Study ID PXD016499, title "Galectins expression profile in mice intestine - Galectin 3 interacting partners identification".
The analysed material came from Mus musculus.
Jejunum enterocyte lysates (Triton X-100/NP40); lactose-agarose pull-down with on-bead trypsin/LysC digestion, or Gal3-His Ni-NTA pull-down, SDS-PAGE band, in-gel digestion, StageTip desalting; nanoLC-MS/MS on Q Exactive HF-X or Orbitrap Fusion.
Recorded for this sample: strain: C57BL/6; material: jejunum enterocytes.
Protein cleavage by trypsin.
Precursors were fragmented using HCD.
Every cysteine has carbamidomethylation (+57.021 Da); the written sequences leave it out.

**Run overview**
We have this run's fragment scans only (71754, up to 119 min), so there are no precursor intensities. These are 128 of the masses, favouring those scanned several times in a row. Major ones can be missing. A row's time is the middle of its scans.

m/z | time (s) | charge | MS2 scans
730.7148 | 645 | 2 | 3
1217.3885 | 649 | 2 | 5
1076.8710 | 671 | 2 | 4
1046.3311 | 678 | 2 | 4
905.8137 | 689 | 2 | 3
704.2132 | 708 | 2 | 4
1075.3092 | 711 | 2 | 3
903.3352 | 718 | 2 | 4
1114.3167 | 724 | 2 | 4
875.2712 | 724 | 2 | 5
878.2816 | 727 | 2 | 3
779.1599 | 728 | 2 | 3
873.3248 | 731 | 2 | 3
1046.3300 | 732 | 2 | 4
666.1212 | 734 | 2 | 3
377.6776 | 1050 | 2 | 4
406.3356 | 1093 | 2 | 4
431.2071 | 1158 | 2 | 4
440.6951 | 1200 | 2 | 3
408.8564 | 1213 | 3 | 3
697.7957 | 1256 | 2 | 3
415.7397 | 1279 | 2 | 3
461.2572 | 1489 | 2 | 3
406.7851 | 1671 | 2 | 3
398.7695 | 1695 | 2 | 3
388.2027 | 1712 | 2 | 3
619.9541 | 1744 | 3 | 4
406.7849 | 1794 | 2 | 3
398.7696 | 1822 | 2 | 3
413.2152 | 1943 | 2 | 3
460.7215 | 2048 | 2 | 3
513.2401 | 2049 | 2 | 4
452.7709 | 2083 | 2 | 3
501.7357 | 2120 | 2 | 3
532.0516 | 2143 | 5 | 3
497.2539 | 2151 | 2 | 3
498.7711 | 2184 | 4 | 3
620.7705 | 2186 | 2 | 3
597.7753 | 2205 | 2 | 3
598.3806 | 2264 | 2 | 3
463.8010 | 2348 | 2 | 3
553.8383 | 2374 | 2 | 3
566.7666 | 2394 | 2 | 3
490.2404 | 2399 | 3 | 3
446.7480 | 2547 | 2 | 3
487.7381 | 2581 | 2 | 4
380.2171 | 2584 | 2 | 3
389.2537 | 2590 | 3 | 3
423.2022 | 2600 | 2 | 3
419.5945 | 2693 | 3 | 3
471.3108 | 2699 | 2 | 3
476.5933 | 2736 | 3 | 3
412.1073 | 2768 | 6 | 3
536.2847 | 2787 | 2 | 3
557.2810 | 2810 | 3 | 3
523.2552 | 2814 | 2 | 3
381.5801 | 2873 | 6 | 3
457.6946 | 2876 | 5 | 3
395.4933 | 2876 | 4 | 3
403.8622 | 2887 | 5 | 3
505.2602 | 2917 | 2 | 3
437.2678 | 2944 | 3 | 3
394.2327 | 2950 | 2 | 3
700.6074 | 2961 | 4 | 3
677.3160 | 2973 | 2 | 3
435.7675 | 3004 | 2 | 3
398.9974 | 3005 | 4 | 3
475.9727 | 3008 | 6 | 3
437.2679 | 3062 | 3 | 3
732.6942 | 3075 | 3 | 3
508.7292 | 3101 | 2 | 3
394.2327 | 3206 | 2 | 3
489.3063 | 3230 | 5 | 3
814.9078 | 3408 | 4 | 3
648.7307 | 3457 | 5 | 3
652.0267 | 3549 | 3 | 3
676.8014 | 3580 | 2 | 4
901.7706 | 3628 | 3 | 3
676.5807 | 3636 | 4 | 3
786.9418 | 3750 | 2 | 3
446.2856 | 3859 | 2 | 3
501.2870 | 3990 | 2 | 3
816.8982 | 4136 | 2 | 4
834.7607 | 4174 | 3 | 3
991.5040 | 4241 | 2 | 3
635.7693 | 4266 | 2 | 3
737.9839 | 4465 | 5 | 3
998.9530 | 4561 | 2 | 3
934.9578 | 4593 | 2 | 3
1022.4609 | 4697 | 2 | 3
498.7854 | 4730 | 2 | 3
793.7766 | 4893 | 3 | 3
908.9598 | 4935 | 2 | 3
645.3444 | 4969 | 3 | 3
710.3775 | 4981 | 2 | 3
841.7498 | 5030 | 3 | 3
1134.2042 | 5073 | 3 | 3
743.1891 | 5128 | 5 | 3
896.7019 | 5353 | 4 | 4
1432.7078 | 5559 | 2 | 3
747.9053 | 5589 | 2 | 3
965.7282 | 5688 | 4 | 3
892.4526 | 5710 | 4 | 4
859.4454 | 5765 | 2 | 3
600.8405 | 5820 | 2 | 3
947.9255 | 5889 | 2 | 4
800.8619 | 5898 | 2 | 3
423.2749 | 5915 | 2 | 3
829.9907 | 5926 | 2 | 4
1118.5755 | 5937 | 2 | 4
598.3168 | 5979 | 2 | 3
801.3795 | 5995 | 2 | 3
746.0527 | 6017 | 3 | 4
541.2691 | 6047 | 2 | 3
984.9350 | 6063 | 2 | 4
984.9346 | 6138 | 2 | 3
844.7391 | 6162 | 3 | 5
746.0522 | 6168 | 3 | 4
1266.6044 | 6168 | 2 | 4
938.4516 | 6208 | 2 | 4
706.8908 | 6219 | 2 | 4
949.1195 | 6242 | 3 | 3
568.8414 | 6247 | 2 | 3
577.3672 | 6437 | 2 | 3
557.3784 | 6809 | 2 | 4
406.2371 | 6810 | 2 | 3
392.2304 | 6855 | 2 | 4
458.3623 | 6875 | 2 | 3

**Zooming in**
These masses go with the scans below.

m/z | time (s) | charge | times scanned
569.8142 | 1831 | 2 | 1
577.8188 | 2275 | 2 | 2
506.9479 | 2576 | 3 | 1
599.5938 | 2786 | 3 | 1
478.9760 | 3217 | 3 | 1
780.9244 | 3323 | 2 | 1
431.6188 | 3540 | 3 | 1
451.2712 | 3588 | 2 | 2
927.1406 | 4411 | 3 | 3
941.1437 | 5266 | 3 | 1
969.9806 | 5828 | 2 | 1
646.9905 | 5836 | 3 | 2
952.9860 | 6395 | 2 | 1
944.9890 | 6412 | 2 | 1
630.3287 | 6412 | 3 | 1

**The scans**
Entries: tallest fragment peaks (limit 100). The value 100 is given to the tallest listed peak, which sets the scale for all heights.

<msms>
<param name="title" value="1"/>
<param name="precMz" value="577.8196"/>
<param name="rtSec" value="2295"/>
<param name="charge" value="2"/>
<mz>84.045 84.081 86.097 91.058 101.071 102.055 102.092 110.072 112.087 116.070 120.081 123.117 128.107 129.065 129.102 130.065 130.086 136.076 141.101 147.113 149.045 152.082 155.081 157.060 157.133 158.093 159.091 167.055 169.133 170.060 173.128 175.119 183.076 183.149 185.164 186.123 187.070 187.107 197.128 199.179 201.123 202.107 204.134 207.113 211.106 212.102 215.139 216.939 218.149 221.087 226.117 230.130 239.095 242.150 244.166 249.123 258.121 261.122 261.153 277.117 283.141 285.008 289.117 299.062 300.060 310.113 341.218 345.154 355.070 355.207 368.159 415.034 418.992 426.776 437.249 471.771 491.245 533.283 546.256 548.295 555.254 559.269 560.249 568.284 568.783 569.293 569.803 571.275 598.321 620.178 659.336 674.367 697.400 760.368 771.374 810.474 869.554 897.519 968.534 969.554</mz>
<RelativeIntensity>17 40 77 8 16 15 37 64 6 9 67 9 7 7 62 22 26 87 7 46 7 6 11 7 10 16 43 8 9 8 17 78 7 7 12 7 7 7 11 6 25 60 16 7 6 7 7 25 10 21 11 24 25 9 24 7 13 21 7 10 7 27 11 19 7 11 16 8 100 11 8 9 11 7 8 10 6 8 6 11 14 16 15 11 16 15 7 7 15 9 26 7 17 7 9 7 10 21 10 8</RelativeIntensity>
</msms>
Ranking:
1. WASLVTAAHAK (99%)
Identified fragments: imm(K-NH3) 84.081, imm(L/I) 86.097, imm(H) 110.072, y1-H2O 129.102, y1-NH3 130.086, y1 147.113, imm(W) 159.091, y2-NH3 201.123, y2 218.149, a2 230.130, b2 258.121, b3 345.154, y3 355.207, p-NH3(2+) 569.293, y6 598.321, y7 697.400, y8 810.474, y9 897.519, y10 968.534

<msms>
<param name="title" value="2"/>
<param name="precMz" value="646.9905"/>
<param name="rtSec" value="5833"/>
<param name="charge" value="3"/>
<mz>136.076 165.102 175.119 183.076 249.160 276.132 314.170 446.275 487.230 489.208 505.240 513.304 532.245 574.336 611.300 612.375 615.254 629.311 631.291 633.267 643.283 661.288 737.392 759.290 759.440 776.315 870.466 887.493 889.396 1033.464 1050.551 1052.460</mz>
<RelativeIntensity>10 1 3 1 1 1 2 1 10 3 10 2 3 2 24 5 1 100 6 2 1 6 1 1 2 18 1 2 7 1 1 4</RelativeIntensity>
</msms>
Ranking:
1. [Acetyl]-SALKAVFQYIDENQDR (99%)
Identified fragments: imm(Y) 136.076, y1 175.119, b2-H2O 183.076, b3 314.170, KAVF internal 446.275, b5 513.304, y4 532.245, b6 612.375, y5-H2O 643.283, y5 661.288, y6-NH3 759.290, b7 759.440, y6 776.315, b8-NH3 870.466, b8 887.493, y7 889.396, b9 1050.551, y8 1052.460

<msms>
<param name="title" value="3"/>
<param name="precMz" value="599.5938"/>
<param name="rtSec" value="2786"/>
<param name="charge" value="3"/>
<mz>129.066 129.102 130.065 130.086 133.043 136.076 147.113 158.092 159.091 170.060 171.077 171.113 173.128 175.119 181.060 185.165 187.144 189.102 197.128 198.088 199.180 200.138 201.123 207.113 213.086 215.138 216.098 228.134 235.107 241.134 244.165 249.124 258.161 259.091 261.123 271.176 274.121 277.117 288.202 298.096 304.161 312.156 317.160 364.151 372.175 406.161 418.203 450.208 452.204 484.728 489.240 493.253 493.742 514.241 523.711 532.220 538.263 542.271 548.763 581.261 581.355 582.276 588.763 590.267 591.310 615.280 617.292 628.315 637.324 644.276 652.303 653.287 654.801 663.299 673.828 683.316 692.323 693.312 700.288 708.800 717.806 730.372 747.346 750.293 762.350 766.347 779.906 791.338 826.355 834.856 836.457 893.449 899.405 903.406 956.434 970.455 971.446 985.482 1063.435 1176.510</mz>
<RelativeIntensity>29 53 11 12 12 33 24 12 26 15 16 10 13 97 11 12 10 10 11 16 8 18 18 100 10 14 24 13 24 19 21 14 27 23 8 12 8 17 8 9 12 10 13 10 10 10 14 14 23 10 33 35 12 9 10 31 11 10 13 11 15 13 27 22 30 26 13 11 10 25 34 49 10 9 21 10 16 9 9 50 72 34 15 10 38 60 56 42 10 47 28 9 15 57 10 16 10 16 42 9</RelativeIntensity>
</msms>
Ranking:
1. GASFEELCHNYAQDR (99%)
Identified fragments: b2 129.066, imm(C(cam)) 133.043, imm(Y) 136.076, y1-NH3 158.092, y1 175.119, b3-H2O 198.088, b3 216.098, SFE internal 364.151, EEL internal 372.175, FEE internal 406.161, y3 418.203, y7(2+) 452.204, y4 489.240, y8-NH3(2+) 523.711, y8(2+) 532.220, y9(2+) 588.763, y10-H2O(2+) 644.276, y5 652.303, y10(2+) 653.287, y11-H2O(2+) 708.800, y11(2+) 717.806, y6 766.347, y12(2+) 791.338, y13(2+) 834.856, y7 903.406, y8 1063.435, y9 1176.510

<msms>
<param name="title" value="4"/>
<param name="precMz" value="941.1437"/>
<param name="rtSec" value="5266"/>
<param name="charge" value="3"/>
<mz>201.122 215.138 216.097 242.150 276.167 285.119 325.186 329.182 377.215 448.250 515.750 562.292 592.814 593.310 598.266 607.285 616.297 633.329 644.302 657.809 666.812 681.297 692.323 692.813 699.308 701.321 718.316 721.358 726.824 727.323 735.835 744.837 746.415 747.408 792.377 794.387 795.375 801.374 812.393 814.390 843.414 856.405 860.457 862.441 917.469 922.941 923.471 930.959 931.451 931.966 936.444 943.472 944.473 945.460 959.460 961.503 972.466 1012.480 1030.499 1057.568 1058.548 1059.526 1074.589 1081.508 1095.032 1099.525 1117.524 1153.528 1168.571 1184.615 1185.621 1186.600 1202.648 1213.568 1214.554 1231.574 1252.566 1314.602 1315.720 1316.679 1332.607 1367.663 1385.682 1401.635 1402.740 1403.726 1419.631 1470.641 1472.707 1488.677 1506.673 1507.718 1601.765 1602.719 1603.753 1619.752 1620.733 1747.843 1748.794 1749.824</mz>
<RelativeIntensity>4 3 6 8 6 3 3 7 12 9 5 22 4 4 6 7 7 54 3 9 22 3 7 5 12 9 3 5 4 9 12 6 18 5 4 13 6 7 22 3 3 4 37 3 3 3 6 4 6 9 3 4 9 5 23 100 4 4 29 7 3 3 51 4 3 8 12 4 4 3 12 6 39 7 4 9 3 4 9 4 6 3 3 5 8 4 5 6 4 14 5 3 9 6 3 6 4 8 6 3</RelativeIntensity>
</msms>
Ranking:
1. [Acetyl]-FAAEHTIFASNTSSLQITNIANATTR (50%)
2. other (50%)
Identified fragments: SL internal 201.122, TI internal 215.138, NT internal 216.097, LQ internal 242.150, y2 276.167, SLQ internal 329.182, y3 377.215, y4 448.250, b9(2+) 515.750, y5 562.292, y11-H2O(2+) 592.814, y11-NH3(2+) 593.310, b5 598.266, b11-H2O(2+) 607.285, b11(2+) 616.297, y6 633.329, b12-H2O(2+) 657.809, b12(2+) 666.812, b6-H2O 681.297, b6 699.308, b13-H2O(2+) 701.321, b14-H2O(2+) 744.837, y7 746.415, b7-H2O 794.387, b15-H2O(2+) 801.374, b7 812.393, y8 860.457, y18-NH3(2+) 923.471, b17(2+) 930.959, y18(2+) 931.966, y9-NH3 944.473, b8 959.460, y9 961.503, b18-H2O(2+) 972.466, b9-H2O 1012.480, b9 1030.499, y10-NH3 1057.568, y10 1074.589, b20(2+) 1095.032, b10-H2O 1099.525, b10 1117.524, y11-NH3 1185.621, y11 1202.648, b11-H2O 1213.568, b11-NH3 1214.554, b11 1231.574, b12-H2O 1314.602, y12 1315.720, y25(2+) 1316.679, b12 1332.607, b13-H2O 1401.635, y13 1402.740, b13 1419.631, b14-H2O 1488.677, b14 1506.673, b15-H2O 1601.765, b15-NH3 1602.719, b15 1619.752, b16 1747.843

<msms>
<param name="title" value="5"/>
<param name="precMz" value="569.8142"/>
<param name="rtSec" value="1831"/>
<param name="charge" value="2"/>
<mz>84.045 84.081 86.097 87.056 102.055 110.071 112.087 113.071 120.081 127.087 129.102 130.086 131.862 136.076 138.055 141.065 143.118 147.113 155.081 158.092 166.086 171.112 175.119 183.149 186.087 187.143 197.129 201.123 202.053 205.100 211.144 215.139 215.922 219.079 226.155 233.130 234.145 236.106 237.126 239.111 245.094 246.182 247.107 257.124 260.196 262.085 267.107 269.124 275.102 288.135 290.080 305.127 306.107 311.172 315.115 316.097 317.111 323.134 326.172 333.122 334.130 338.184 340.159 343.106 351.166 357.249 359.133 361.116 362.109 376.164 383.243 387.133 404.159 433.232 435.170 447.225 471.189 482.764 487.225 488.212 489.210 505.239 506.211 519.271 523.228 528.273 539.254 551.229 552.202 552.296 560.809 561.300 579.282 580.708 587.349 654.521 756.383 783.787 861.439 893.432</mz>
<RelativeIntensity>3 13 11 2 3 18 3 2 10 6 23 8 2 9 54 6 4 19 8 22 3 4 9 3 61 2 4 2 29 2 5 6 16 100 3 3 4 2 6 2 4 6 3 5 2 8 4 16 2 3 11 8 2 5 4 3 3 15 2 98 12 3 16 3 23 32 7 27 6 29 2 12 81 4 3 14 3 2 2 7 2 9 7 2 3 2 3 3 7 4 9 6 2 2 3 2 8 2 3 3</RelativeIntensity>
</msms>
Ranking: no confident match

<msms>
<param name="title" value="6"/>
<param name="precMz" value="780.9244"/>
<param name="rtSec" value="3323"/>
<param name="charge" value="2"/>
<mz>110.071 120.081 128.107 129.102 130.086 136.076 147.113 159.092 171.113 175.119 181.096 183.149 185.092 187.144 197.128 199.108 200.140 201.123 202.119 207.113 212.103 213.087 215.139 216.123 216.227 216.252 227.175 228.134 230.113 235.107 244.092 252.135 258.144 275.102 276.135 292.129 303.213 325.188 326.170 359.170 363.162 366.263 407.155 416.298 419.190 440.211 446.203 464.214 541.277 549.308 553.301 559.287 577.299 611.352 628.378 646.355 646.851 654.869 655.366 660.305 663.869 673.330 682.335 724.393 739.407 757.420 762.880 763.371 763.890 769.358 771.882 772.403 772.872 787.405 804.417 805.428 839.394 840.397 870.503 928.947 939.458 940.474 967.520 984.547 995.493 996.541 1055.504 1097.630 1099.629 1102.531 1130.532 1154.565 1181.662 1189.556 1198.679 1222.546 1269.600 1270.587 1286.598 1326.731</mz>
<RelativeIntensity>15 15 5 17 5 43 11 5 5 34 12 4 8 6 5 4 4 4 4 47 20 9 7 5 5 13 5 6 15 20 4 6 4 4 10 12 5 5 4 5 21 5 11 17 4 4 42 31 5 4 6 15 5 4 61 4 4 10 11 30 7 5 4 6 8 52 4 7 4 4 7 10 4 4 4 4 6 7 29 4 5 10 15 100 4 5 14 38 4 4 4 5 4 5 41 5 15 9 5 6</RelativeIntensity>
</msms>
Ranking:
1. SFQTINIEPDIKR (99%)
Identified fragments: imm(F) 120.081, y1 175.119, PD-CO internal 185.092, TI-CO internal 187.144, TI-H2O internal 197.128, IN-CO internal 200.140, QT-CO internal 202.119, a2 207.113, QT-H2O internal 212.103, PD internal 213.087, TI internal 215.139, IN internal 228.134, QT internal 230.113, b2 235.107, FQ internal 276.135, y2 303.213, PDI internal 326.170, b3 363.162, y3 416.298, b4-H2O 446.203, b4 464.214, b5-H2O 559.287, b5 577.299, y5-NH3 611.352, y5 628.378, y11-H2O(2+) 654.869, y11-H2O(2+)+i 655.366, y11(2+) 663.869, b6-H2O 673.330, y6-H2O 739.407, y6 757.420, p-NH3(2+) 772.403, b7-NH3 787.405, b7 804.417, y7 870.503, y8-NH3 967.520, y8 984.547, y9 1097.630, y10-NH3 1181.662, y10 1198.679, y11 1326.731

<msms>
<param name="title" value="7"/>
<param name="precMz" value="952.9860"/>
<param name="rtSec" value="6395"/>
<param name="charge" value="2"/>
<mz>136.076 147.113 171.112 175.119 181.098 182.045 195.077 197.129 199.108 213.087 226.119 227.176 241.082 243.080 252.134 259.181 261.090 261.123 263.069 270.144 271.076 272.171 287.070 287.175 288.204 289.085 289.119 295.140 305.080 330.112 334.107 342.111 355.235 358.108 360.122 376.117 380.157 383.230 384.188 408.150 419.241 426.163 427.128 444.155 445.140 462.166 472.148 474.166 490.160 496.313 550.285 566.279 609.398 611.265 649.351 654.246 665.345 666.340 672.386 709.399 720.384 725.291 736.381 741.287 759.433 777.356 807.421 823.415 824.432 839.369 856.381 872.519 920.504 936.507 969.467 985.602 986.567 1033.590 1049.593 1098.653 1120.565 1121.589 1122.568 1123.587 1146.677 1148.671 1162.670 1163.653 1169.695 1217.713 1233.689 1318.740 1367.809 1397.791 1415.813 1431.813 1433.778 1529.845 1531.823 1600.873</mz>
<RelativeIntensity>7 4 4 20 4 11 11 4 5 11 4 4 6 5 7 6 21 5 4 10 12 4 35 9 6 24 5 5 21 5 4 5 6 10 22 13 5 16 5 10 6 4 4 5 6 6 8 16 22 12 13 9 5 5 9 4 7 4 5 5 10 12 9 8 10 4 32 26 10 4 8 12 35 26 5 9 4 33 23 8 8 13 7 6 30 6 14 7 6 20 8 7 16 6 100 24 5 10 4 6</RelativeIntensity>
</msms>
Ranking:
1. [Acetyl]-DM[Oxidation]ANPTALLLSAVMMLR (85%)
2. other (15%)
Identified fragments: AV internal 171.112, y1 175.119, PT-H2O internal 181.098, PT internal 199.108, LL internal 227.176, b2-CH4SO 241.082, PTA-H2O internal 252.134, PTA internal 270.144, b2-H2O 287.070, y2 288.204, b2 305.080, b3-H2O 358.108, b3 376.117, PTAL internal 383.230, ANPT internal 384.188, y3 419.241, b4-CH4SO 426.163, a4 462.166, b4-H2O 472.148, b4 490.160, PTALL internal 496.313, y4 550.285, PTALLL internal 609.398, y5 649.351, y6 720.384, b7-H2O 741.287, y7 807.421, y8 920.504, y9 1033.590, b11-CH4SO 1121.589, y10 1146.677, y11 1217.713, y13-H2O 1397.791, y13 1415.813, y14 1529.845, y15 1600.873

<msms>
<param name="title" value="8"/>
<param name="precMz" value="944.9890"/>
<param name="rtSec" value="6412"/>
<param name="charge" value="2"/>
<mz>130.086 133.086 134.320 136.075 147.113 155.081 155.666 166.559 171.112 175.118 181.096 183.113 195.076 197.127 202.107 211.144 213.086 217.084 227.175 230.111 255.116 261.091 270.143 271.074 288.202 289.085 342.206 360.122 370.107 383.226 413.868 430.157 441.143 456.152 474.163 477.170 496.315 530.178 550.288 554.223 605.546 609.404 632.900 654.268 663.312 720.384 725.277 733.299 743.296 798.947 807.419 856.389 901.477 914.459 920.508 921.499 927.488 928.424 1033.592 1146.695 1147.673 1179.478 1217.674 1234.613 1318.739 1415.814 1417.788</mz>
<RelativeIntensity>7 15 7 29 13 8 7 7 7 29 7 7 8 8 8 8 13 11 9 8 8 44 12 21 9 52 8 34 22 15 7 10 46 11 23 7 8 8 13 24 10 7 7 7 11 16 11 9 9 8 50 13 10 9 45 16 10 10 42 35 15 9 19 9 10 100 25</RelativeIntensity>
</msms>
Against scan 7, this peptide measures about 15.99 Da lighter. Recurring here: scan 7's y2, y4, y6, y7, y8, y9, y10 and y13. Shifted by that mass: that scan's b2 to 289.085, b3 to 360.122, b4 to 474.163.
Ranking:
1. [Delta:H(2)C(2)]-DM[Oxidation]ANPTALLLSAVMMLR (85%)
2. other (15%)
Identified fragments: AV internal 171.112, y1 175.118, LL internal 227.175, a2 261.091, PTA internal 270.143, b2-H2O 271.074, y2 288.202, b2 289.085, b3 360.122, PTAL internal 383.226, b4-H2O 456.152, b4 474.163, PTALL internal 496.315, y4 550.288, b6-H2O 654.268, y6 720.384, b7 743.296, y7 807.419, b8 856.389, y8 920.508, y9 1033.592, y10 1146.695, y12 1318.739, y13 1415.814

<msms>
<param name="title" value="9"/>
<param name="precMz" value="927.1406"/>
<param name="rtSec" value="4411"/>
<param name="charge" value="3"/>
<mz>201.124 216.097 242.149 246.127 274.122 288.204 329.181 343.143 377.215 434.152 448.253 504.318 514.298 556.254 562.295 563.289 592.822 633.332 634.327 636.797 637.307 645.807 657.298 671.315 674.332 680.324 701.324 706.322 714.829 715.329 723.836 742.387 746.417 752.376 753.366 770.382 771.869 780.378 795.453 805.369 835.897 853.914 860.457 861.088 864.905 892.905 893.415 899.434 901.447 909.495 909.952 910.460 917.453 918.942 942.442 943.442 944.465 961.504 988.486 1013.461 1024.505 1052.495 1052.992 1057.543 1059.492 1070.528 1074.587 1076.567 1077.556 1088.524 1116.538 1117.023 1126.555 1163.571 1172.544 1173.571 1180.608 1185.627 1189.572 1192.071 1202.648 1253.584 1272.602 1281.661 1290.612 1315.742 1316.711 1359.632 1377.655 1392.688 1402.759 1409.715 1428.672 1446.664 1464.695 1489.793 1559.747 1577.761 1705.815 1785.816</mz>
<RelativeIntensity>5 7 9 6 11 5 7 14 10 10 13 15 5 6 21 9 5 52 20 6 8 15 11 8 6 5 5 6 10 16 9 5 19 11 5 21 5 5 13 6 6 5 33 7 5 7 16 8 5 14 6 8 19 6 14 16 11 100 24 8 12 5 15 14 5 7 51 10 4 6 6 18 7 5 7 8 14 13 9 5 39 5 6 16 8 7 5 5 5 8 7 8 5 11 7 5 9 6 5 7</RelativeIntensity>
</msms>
Ranking:
1. FAAEHTIFASNTSSLQITNIANATTR (99%)
Identified fragments: SL internal 201.124, NT internal 216.097, LQ internal 242.149, SLQ internal 329.181, y3 377.215, y4 448.253, b5 556.254, y5 562.295, y11-H2O(2+) 592.822, y6 633.332, b12-H2O(2+) 636.797, b12(2+) 645.807, b6 657.298, b13-H2O(2+) 680.324, b14-H2O(2+) 723.836, a7 742.387, y7 746.417, b7-H2O 752.376, b7 770.382, b15-H2O(2+) 780.378, y8 860.457, b8-H2O 899.434, b17-NH3(2+) 901.447, b17(2+) 909.952, b17(2+)+i 910.460, b8 917.453, y9 961.504, b9 988.486, y10 1074.587, b11-NH3 1172.544, y11-NH3 1185.627, b11 1189.572, y11 1202.648, b12-H2O 1272.602, b12 1290.612, y12 1315.742, b13-H2O 1359.632, b13 1377.655, y13 1402.759, b14-H2O 1446.664, b14 1464.695, y14 1489.793, b15-H2O 1559.747, b15 1577.761, b16 1705.815
Likely also present: ICCIGAGYVGGPTCSVIAHMCPEIR [z=3] - b2 274.122, y2 288.204, b3 434.152, y4 514.298, y5 674.332, y6 805.369, y8 1013.461, y9 1126.555

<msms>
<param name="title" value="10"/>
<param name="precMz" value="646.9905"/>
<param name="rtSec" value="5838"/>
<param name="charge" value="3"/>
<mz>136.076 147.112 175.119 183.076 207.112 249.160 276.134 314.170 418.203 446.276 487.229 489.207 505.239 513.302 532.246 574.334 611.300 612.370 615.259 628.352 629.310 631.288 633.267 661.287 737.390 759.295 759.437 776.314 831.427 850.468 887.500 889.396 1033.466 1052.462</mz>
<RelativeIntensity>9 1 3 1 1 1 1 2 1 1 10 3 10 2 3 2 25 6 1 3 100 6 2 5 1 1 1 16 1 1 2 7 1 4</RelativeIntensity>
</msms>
Same precursor as scan 2 and at about the same time. Recurring here: scan 2's b7, b8, y1, y4, y5, y6, y7 and y8.
Ranking:
1. [Acetyl]-SALKAVFQYIDENQDR (99%)
Identified fragments: imm(Y) 136.076, y1 175.119, b2-H2O 183.076, b3 314.170, y3 418.203, KAVF internal 446.276, b5 513.302, y4 532.246, b6 612.370, y5 661.287, y6-NH3 759.295, b7 759.437, y6 776.314, b8 887.500, y7 889.396, y8 1052.462

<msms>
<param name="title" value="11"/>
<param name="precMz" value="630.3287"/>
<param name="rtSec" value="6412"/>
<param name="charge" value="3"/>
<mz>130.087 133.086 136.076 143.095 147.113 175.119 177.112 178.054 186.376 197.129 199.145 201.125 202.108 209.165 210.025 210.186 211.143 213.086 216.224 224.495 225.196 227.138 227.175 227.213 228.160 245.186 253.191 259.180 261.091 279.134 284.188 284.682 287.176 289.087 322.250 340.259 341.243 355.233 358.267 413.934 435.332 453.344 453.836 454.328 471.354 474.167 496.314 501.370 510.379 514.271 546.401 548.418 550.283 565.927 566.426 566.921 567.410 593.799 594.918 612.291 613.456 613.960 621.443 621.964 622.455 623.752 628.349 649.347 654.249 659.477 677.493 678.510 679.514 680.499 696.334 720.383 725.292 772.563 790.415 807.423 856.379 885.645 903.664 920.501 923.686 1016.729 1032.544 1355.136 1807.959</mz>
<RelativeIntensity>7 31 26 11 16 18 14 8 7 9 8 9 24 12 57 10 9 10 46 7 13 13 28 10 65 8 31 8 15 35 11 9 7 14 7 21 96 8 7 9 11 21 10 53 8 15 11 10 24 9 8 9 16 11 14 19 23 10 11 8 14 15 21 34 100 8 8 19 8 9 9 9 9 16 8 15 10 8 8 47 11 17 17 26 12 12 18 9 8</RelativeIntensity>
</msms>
Ranking:
1. [Delta:H(2)C(2)]-DM[Oxidation]ANPTALLLSAVMMLR (40%)
2. other (60%)
Identified fragments: y1 175.119, a2 261.091, b2 289.087, b4 474.167, y4 550.283, y5 649.347, b6-H2O 654.249, y6 720.383, b7-H2O 725.292, y7 807.423, b8 856.379, y8 920.501

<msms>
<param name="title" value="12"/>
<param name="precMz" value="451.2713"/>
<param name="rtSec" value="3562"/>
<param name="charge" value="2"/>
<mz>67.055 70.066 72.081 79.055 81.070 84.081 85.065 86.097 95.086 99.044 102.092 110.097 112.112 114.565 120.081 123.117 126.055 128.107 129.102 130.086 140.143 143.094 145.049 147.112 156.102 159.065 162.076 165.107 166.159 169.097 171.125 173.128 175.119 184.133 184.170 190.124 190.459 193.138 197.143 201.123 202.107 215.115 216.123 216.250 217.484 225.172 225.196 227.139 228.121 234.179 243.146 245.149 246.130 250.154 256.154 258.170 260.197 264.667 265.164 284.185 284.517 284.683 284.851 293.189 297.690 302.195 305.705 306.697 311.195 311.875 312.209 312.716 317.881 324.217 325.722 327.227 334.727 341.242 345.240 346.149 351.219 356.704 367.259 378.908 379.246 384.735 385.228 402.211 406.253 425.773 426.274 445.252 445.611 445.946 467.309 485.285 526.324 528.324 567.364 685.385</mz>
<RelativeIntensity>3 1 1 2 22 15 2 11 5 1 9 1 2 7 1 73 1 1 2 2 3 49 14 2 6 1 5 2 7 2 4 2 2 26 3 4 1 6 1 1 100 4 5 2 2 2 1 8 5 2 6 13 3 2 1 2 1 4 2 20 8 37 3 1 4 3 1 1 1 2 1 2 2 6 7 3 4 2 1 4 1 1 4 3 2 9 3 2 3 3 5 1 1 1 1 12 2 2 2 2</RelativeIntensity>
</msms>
Ranking: unassigned

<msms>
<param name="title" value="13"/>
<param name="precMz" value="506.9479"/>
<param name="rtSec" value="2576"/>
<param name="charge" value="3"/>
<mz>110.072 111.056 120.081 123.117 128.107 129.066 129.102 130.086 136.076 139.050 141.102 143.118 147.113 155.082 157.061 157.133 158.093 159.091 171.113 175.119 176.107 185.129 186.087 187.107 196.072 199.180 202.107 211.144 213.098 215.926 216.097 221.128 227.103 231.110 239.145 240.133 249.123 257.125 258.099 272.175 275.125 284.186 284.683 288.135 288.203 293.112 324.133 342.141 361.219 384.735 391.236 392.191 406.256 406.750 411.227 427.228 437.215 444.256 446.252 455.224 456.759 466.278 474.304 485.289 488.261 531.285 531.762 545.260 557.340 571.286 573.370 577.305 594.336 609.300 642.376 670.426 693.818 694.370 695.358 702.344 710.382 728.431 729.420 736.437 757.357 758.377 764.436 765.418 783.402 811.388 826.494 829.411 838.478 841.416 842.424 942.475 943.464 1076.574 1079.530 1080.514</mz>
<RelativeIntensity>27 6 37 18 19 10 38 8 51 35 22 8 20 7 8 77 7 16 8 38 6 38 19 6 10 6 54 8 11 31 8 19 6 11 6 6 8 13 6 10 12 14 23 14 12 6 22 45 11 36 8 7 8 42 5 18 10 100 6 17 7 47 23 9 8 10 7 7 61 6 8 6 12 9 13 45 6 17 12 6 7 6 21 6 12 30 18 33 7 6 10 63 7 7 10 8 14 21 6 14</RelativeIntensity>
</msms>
Ranking:
1. VSQKPGADYVLSVR (90%)
Identified fragments: imm(Y) 136.076, y1-NH3 158.093, y1 175.119, b2 187.107, y3 361.219, y4 474.304, y5 573.370, y13(2+) 710.382, y6 736.437, b8 783.402, y10 1076.574

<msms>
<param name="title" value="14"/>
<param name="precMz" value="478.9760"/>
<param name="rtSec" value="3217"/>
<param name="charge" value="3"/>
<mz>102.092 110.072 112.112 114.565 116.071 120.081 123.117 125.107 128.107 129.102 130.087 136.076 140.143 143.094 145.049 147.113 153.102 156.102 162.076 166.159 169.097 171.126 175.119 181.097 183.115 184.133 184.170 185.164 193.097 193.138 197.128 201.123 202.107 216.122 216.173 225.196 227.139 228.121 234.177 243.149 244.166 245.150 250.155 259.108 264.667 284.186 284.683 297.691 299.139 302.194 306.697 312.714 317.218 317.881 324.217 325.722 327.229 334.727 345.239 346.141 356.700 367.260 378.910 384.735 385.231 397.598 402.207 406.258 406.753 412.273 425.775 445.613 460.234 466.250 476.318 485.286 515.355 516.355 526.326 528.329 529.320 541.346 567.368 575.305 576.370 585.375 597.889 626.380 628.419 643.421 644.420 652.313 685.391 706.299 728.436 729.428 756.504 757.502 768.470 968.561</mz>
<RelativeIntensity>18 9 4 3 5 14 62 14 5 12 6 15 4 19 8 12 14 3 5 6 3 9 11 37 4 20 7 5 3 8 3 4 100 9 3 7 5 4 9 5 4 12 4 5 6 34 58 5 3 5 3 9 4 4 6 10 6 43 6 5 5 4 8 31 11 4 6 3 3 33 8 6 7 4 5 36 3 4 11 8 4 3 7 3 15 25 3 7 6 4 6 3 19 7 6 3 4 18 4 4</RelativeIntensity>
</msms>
Ranking: unidentified

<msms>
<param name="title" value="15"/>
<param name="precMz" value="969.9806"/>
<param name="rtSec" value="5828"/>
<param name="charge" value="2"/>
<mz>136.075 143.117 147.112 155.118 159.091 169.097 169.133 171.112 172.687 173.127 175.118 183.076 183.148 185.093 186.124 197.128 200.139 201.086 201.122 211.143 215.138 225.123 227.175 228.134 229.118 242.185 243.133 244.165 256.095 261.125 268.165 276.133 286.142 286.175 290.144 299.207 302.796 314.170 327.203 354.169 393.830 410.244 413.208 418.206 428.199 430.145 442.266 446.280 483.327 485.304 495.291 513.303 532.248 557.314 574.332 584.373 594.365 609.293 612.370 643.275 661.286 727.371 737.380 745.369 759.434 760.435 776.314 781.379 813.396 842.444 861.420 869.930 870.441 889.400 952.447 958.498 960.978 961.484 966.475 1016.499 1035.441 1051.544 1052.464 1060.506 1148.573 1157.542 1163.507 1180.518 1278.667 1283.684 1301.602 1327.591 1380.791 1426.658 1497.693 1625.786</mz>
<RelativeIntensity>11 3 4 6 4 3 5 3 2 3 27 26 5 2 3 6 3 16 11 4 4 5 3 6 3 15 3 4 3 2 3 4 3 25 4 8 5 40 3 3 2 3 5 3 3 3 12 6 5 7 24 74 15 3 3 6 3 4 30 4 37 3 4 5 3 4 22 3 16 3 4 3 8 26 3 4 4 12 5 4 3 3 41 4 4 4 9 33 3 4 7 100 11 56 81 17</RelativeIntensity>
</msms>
The same neutral mass as scan 2, at another charge and at about the same time. Recurring here: that scan's b6, b7, y1, y4, y5, y6, y7 and y8.
Ranking:
1. [Acetyl]-SALKAVFQYIDENQDR (99%)
Identified fragments: imm(Y) 136.075, AV-CO internal 143.117, AV internal 171.112, y1 175.118, b2-H2O 183.076, KA internal 200.139, b2 201.086, ID-CO internal 201.122, ID internal 229.118, LK internal 242.185, FQ internal 276.133, a3 286.175, y2 290.144, KAV internal 299.207, b3 314.170, y3 418.206, b4 442.266, a5 485.304, b5-H2O 495.291, b5 513.303, y4 532.248, a6 584.373, b6-H2O 594.365, b6 612.370, y5-H2O 643.275, y5 661.286, b7 759.434, y6 776.314, y13(2+) 813.396, y14-NH3(2+) 861.420, y14(2+) 869.930, y7 889.400, p-H2O(2+) 960.978, y8-NH3 1035.441, y8 1052.464, y9-NH3 1163.507, y9 1180.518, b11 1278.667, y10 1327.591, y11 1426.658, y12 1497.693, y13 1625.786

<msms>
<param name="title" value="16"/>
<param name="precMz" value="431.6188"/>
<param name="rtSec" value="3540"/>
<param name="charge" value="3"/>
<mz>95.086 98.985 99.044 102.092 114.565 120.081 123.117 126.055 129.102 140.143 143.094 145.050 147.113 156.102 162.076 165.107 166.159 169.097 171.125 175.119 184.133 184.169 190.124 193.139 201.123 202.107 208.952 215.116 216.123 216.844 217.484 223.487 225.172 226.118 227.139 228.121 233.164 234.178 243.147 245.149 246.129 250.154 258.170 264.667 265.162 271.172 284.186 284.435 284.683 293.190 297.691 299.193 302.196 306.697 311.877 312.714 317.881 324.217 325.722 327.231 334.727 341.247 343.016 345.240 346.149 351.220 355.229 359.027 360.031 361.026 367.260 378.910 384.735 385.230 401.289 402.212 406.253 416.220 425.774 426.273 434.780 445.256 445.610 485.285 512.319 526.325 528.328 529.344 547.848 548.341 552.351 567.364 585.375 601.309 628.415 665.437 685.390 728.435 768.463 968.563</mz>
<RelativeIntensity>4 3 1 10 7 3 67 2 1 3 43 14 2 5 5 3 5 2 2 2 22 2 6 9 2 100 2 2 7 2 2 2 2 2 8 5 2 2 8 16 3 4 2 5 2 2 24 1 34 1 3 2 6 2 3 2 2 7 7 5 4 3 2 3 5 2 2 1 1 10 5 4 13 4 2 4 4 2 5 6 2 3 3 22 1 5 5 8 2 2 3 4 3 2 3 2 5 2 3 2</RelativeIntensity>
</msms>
Ranking:
1. KVVPQLVQILR (90%)
Identified fragments: y1 175.119, y2-NH3 271.172, b6-H2O(2+) 324.217, y3 401.289, y4-NH3 512.319, y4 529.344, b5 552.351, y5 628.415, b6 665.437

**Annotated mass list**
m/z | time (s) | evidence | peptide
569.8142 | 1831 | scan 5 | no label
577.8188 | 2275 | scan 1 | WASLVTAAHAK
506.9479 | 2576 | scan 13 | VSQKPGADYVLSVR
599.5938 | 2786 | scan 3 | GASFEELCHNYAQDR
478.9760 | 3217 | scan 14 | no label
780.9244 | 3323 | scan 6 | SFQTINIEPDIKR
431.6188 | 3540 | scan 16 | KVVPQLVQILR
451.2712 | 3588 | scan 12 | no label
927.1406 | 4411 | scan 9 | FAAEHTIFASNTSSLQITNIANATTR
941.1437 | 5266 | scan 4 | [Acetyl]-FAAEHTIFASNTSSLQITNIANATTR (uncertain)
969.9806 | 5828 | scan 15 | [Acetyl]-SALKAVFQYIDENQDR
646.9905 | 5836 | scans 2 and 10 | [Acetyl]-SALKAVFQYIDENQDR
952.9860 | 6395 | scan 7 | [Acetyl]-DM[Oxidation]ANPTALLLSAVMMLR
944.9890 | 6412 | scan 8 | [Delta:H(2)C(2)]-DM[Oxidation]ANPTALLLSAVMMLR
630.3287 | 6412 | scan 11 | [Delta:H(2)C(2)]-DM[Oxidation]ANPTALLLSAVMMLR (only a guess)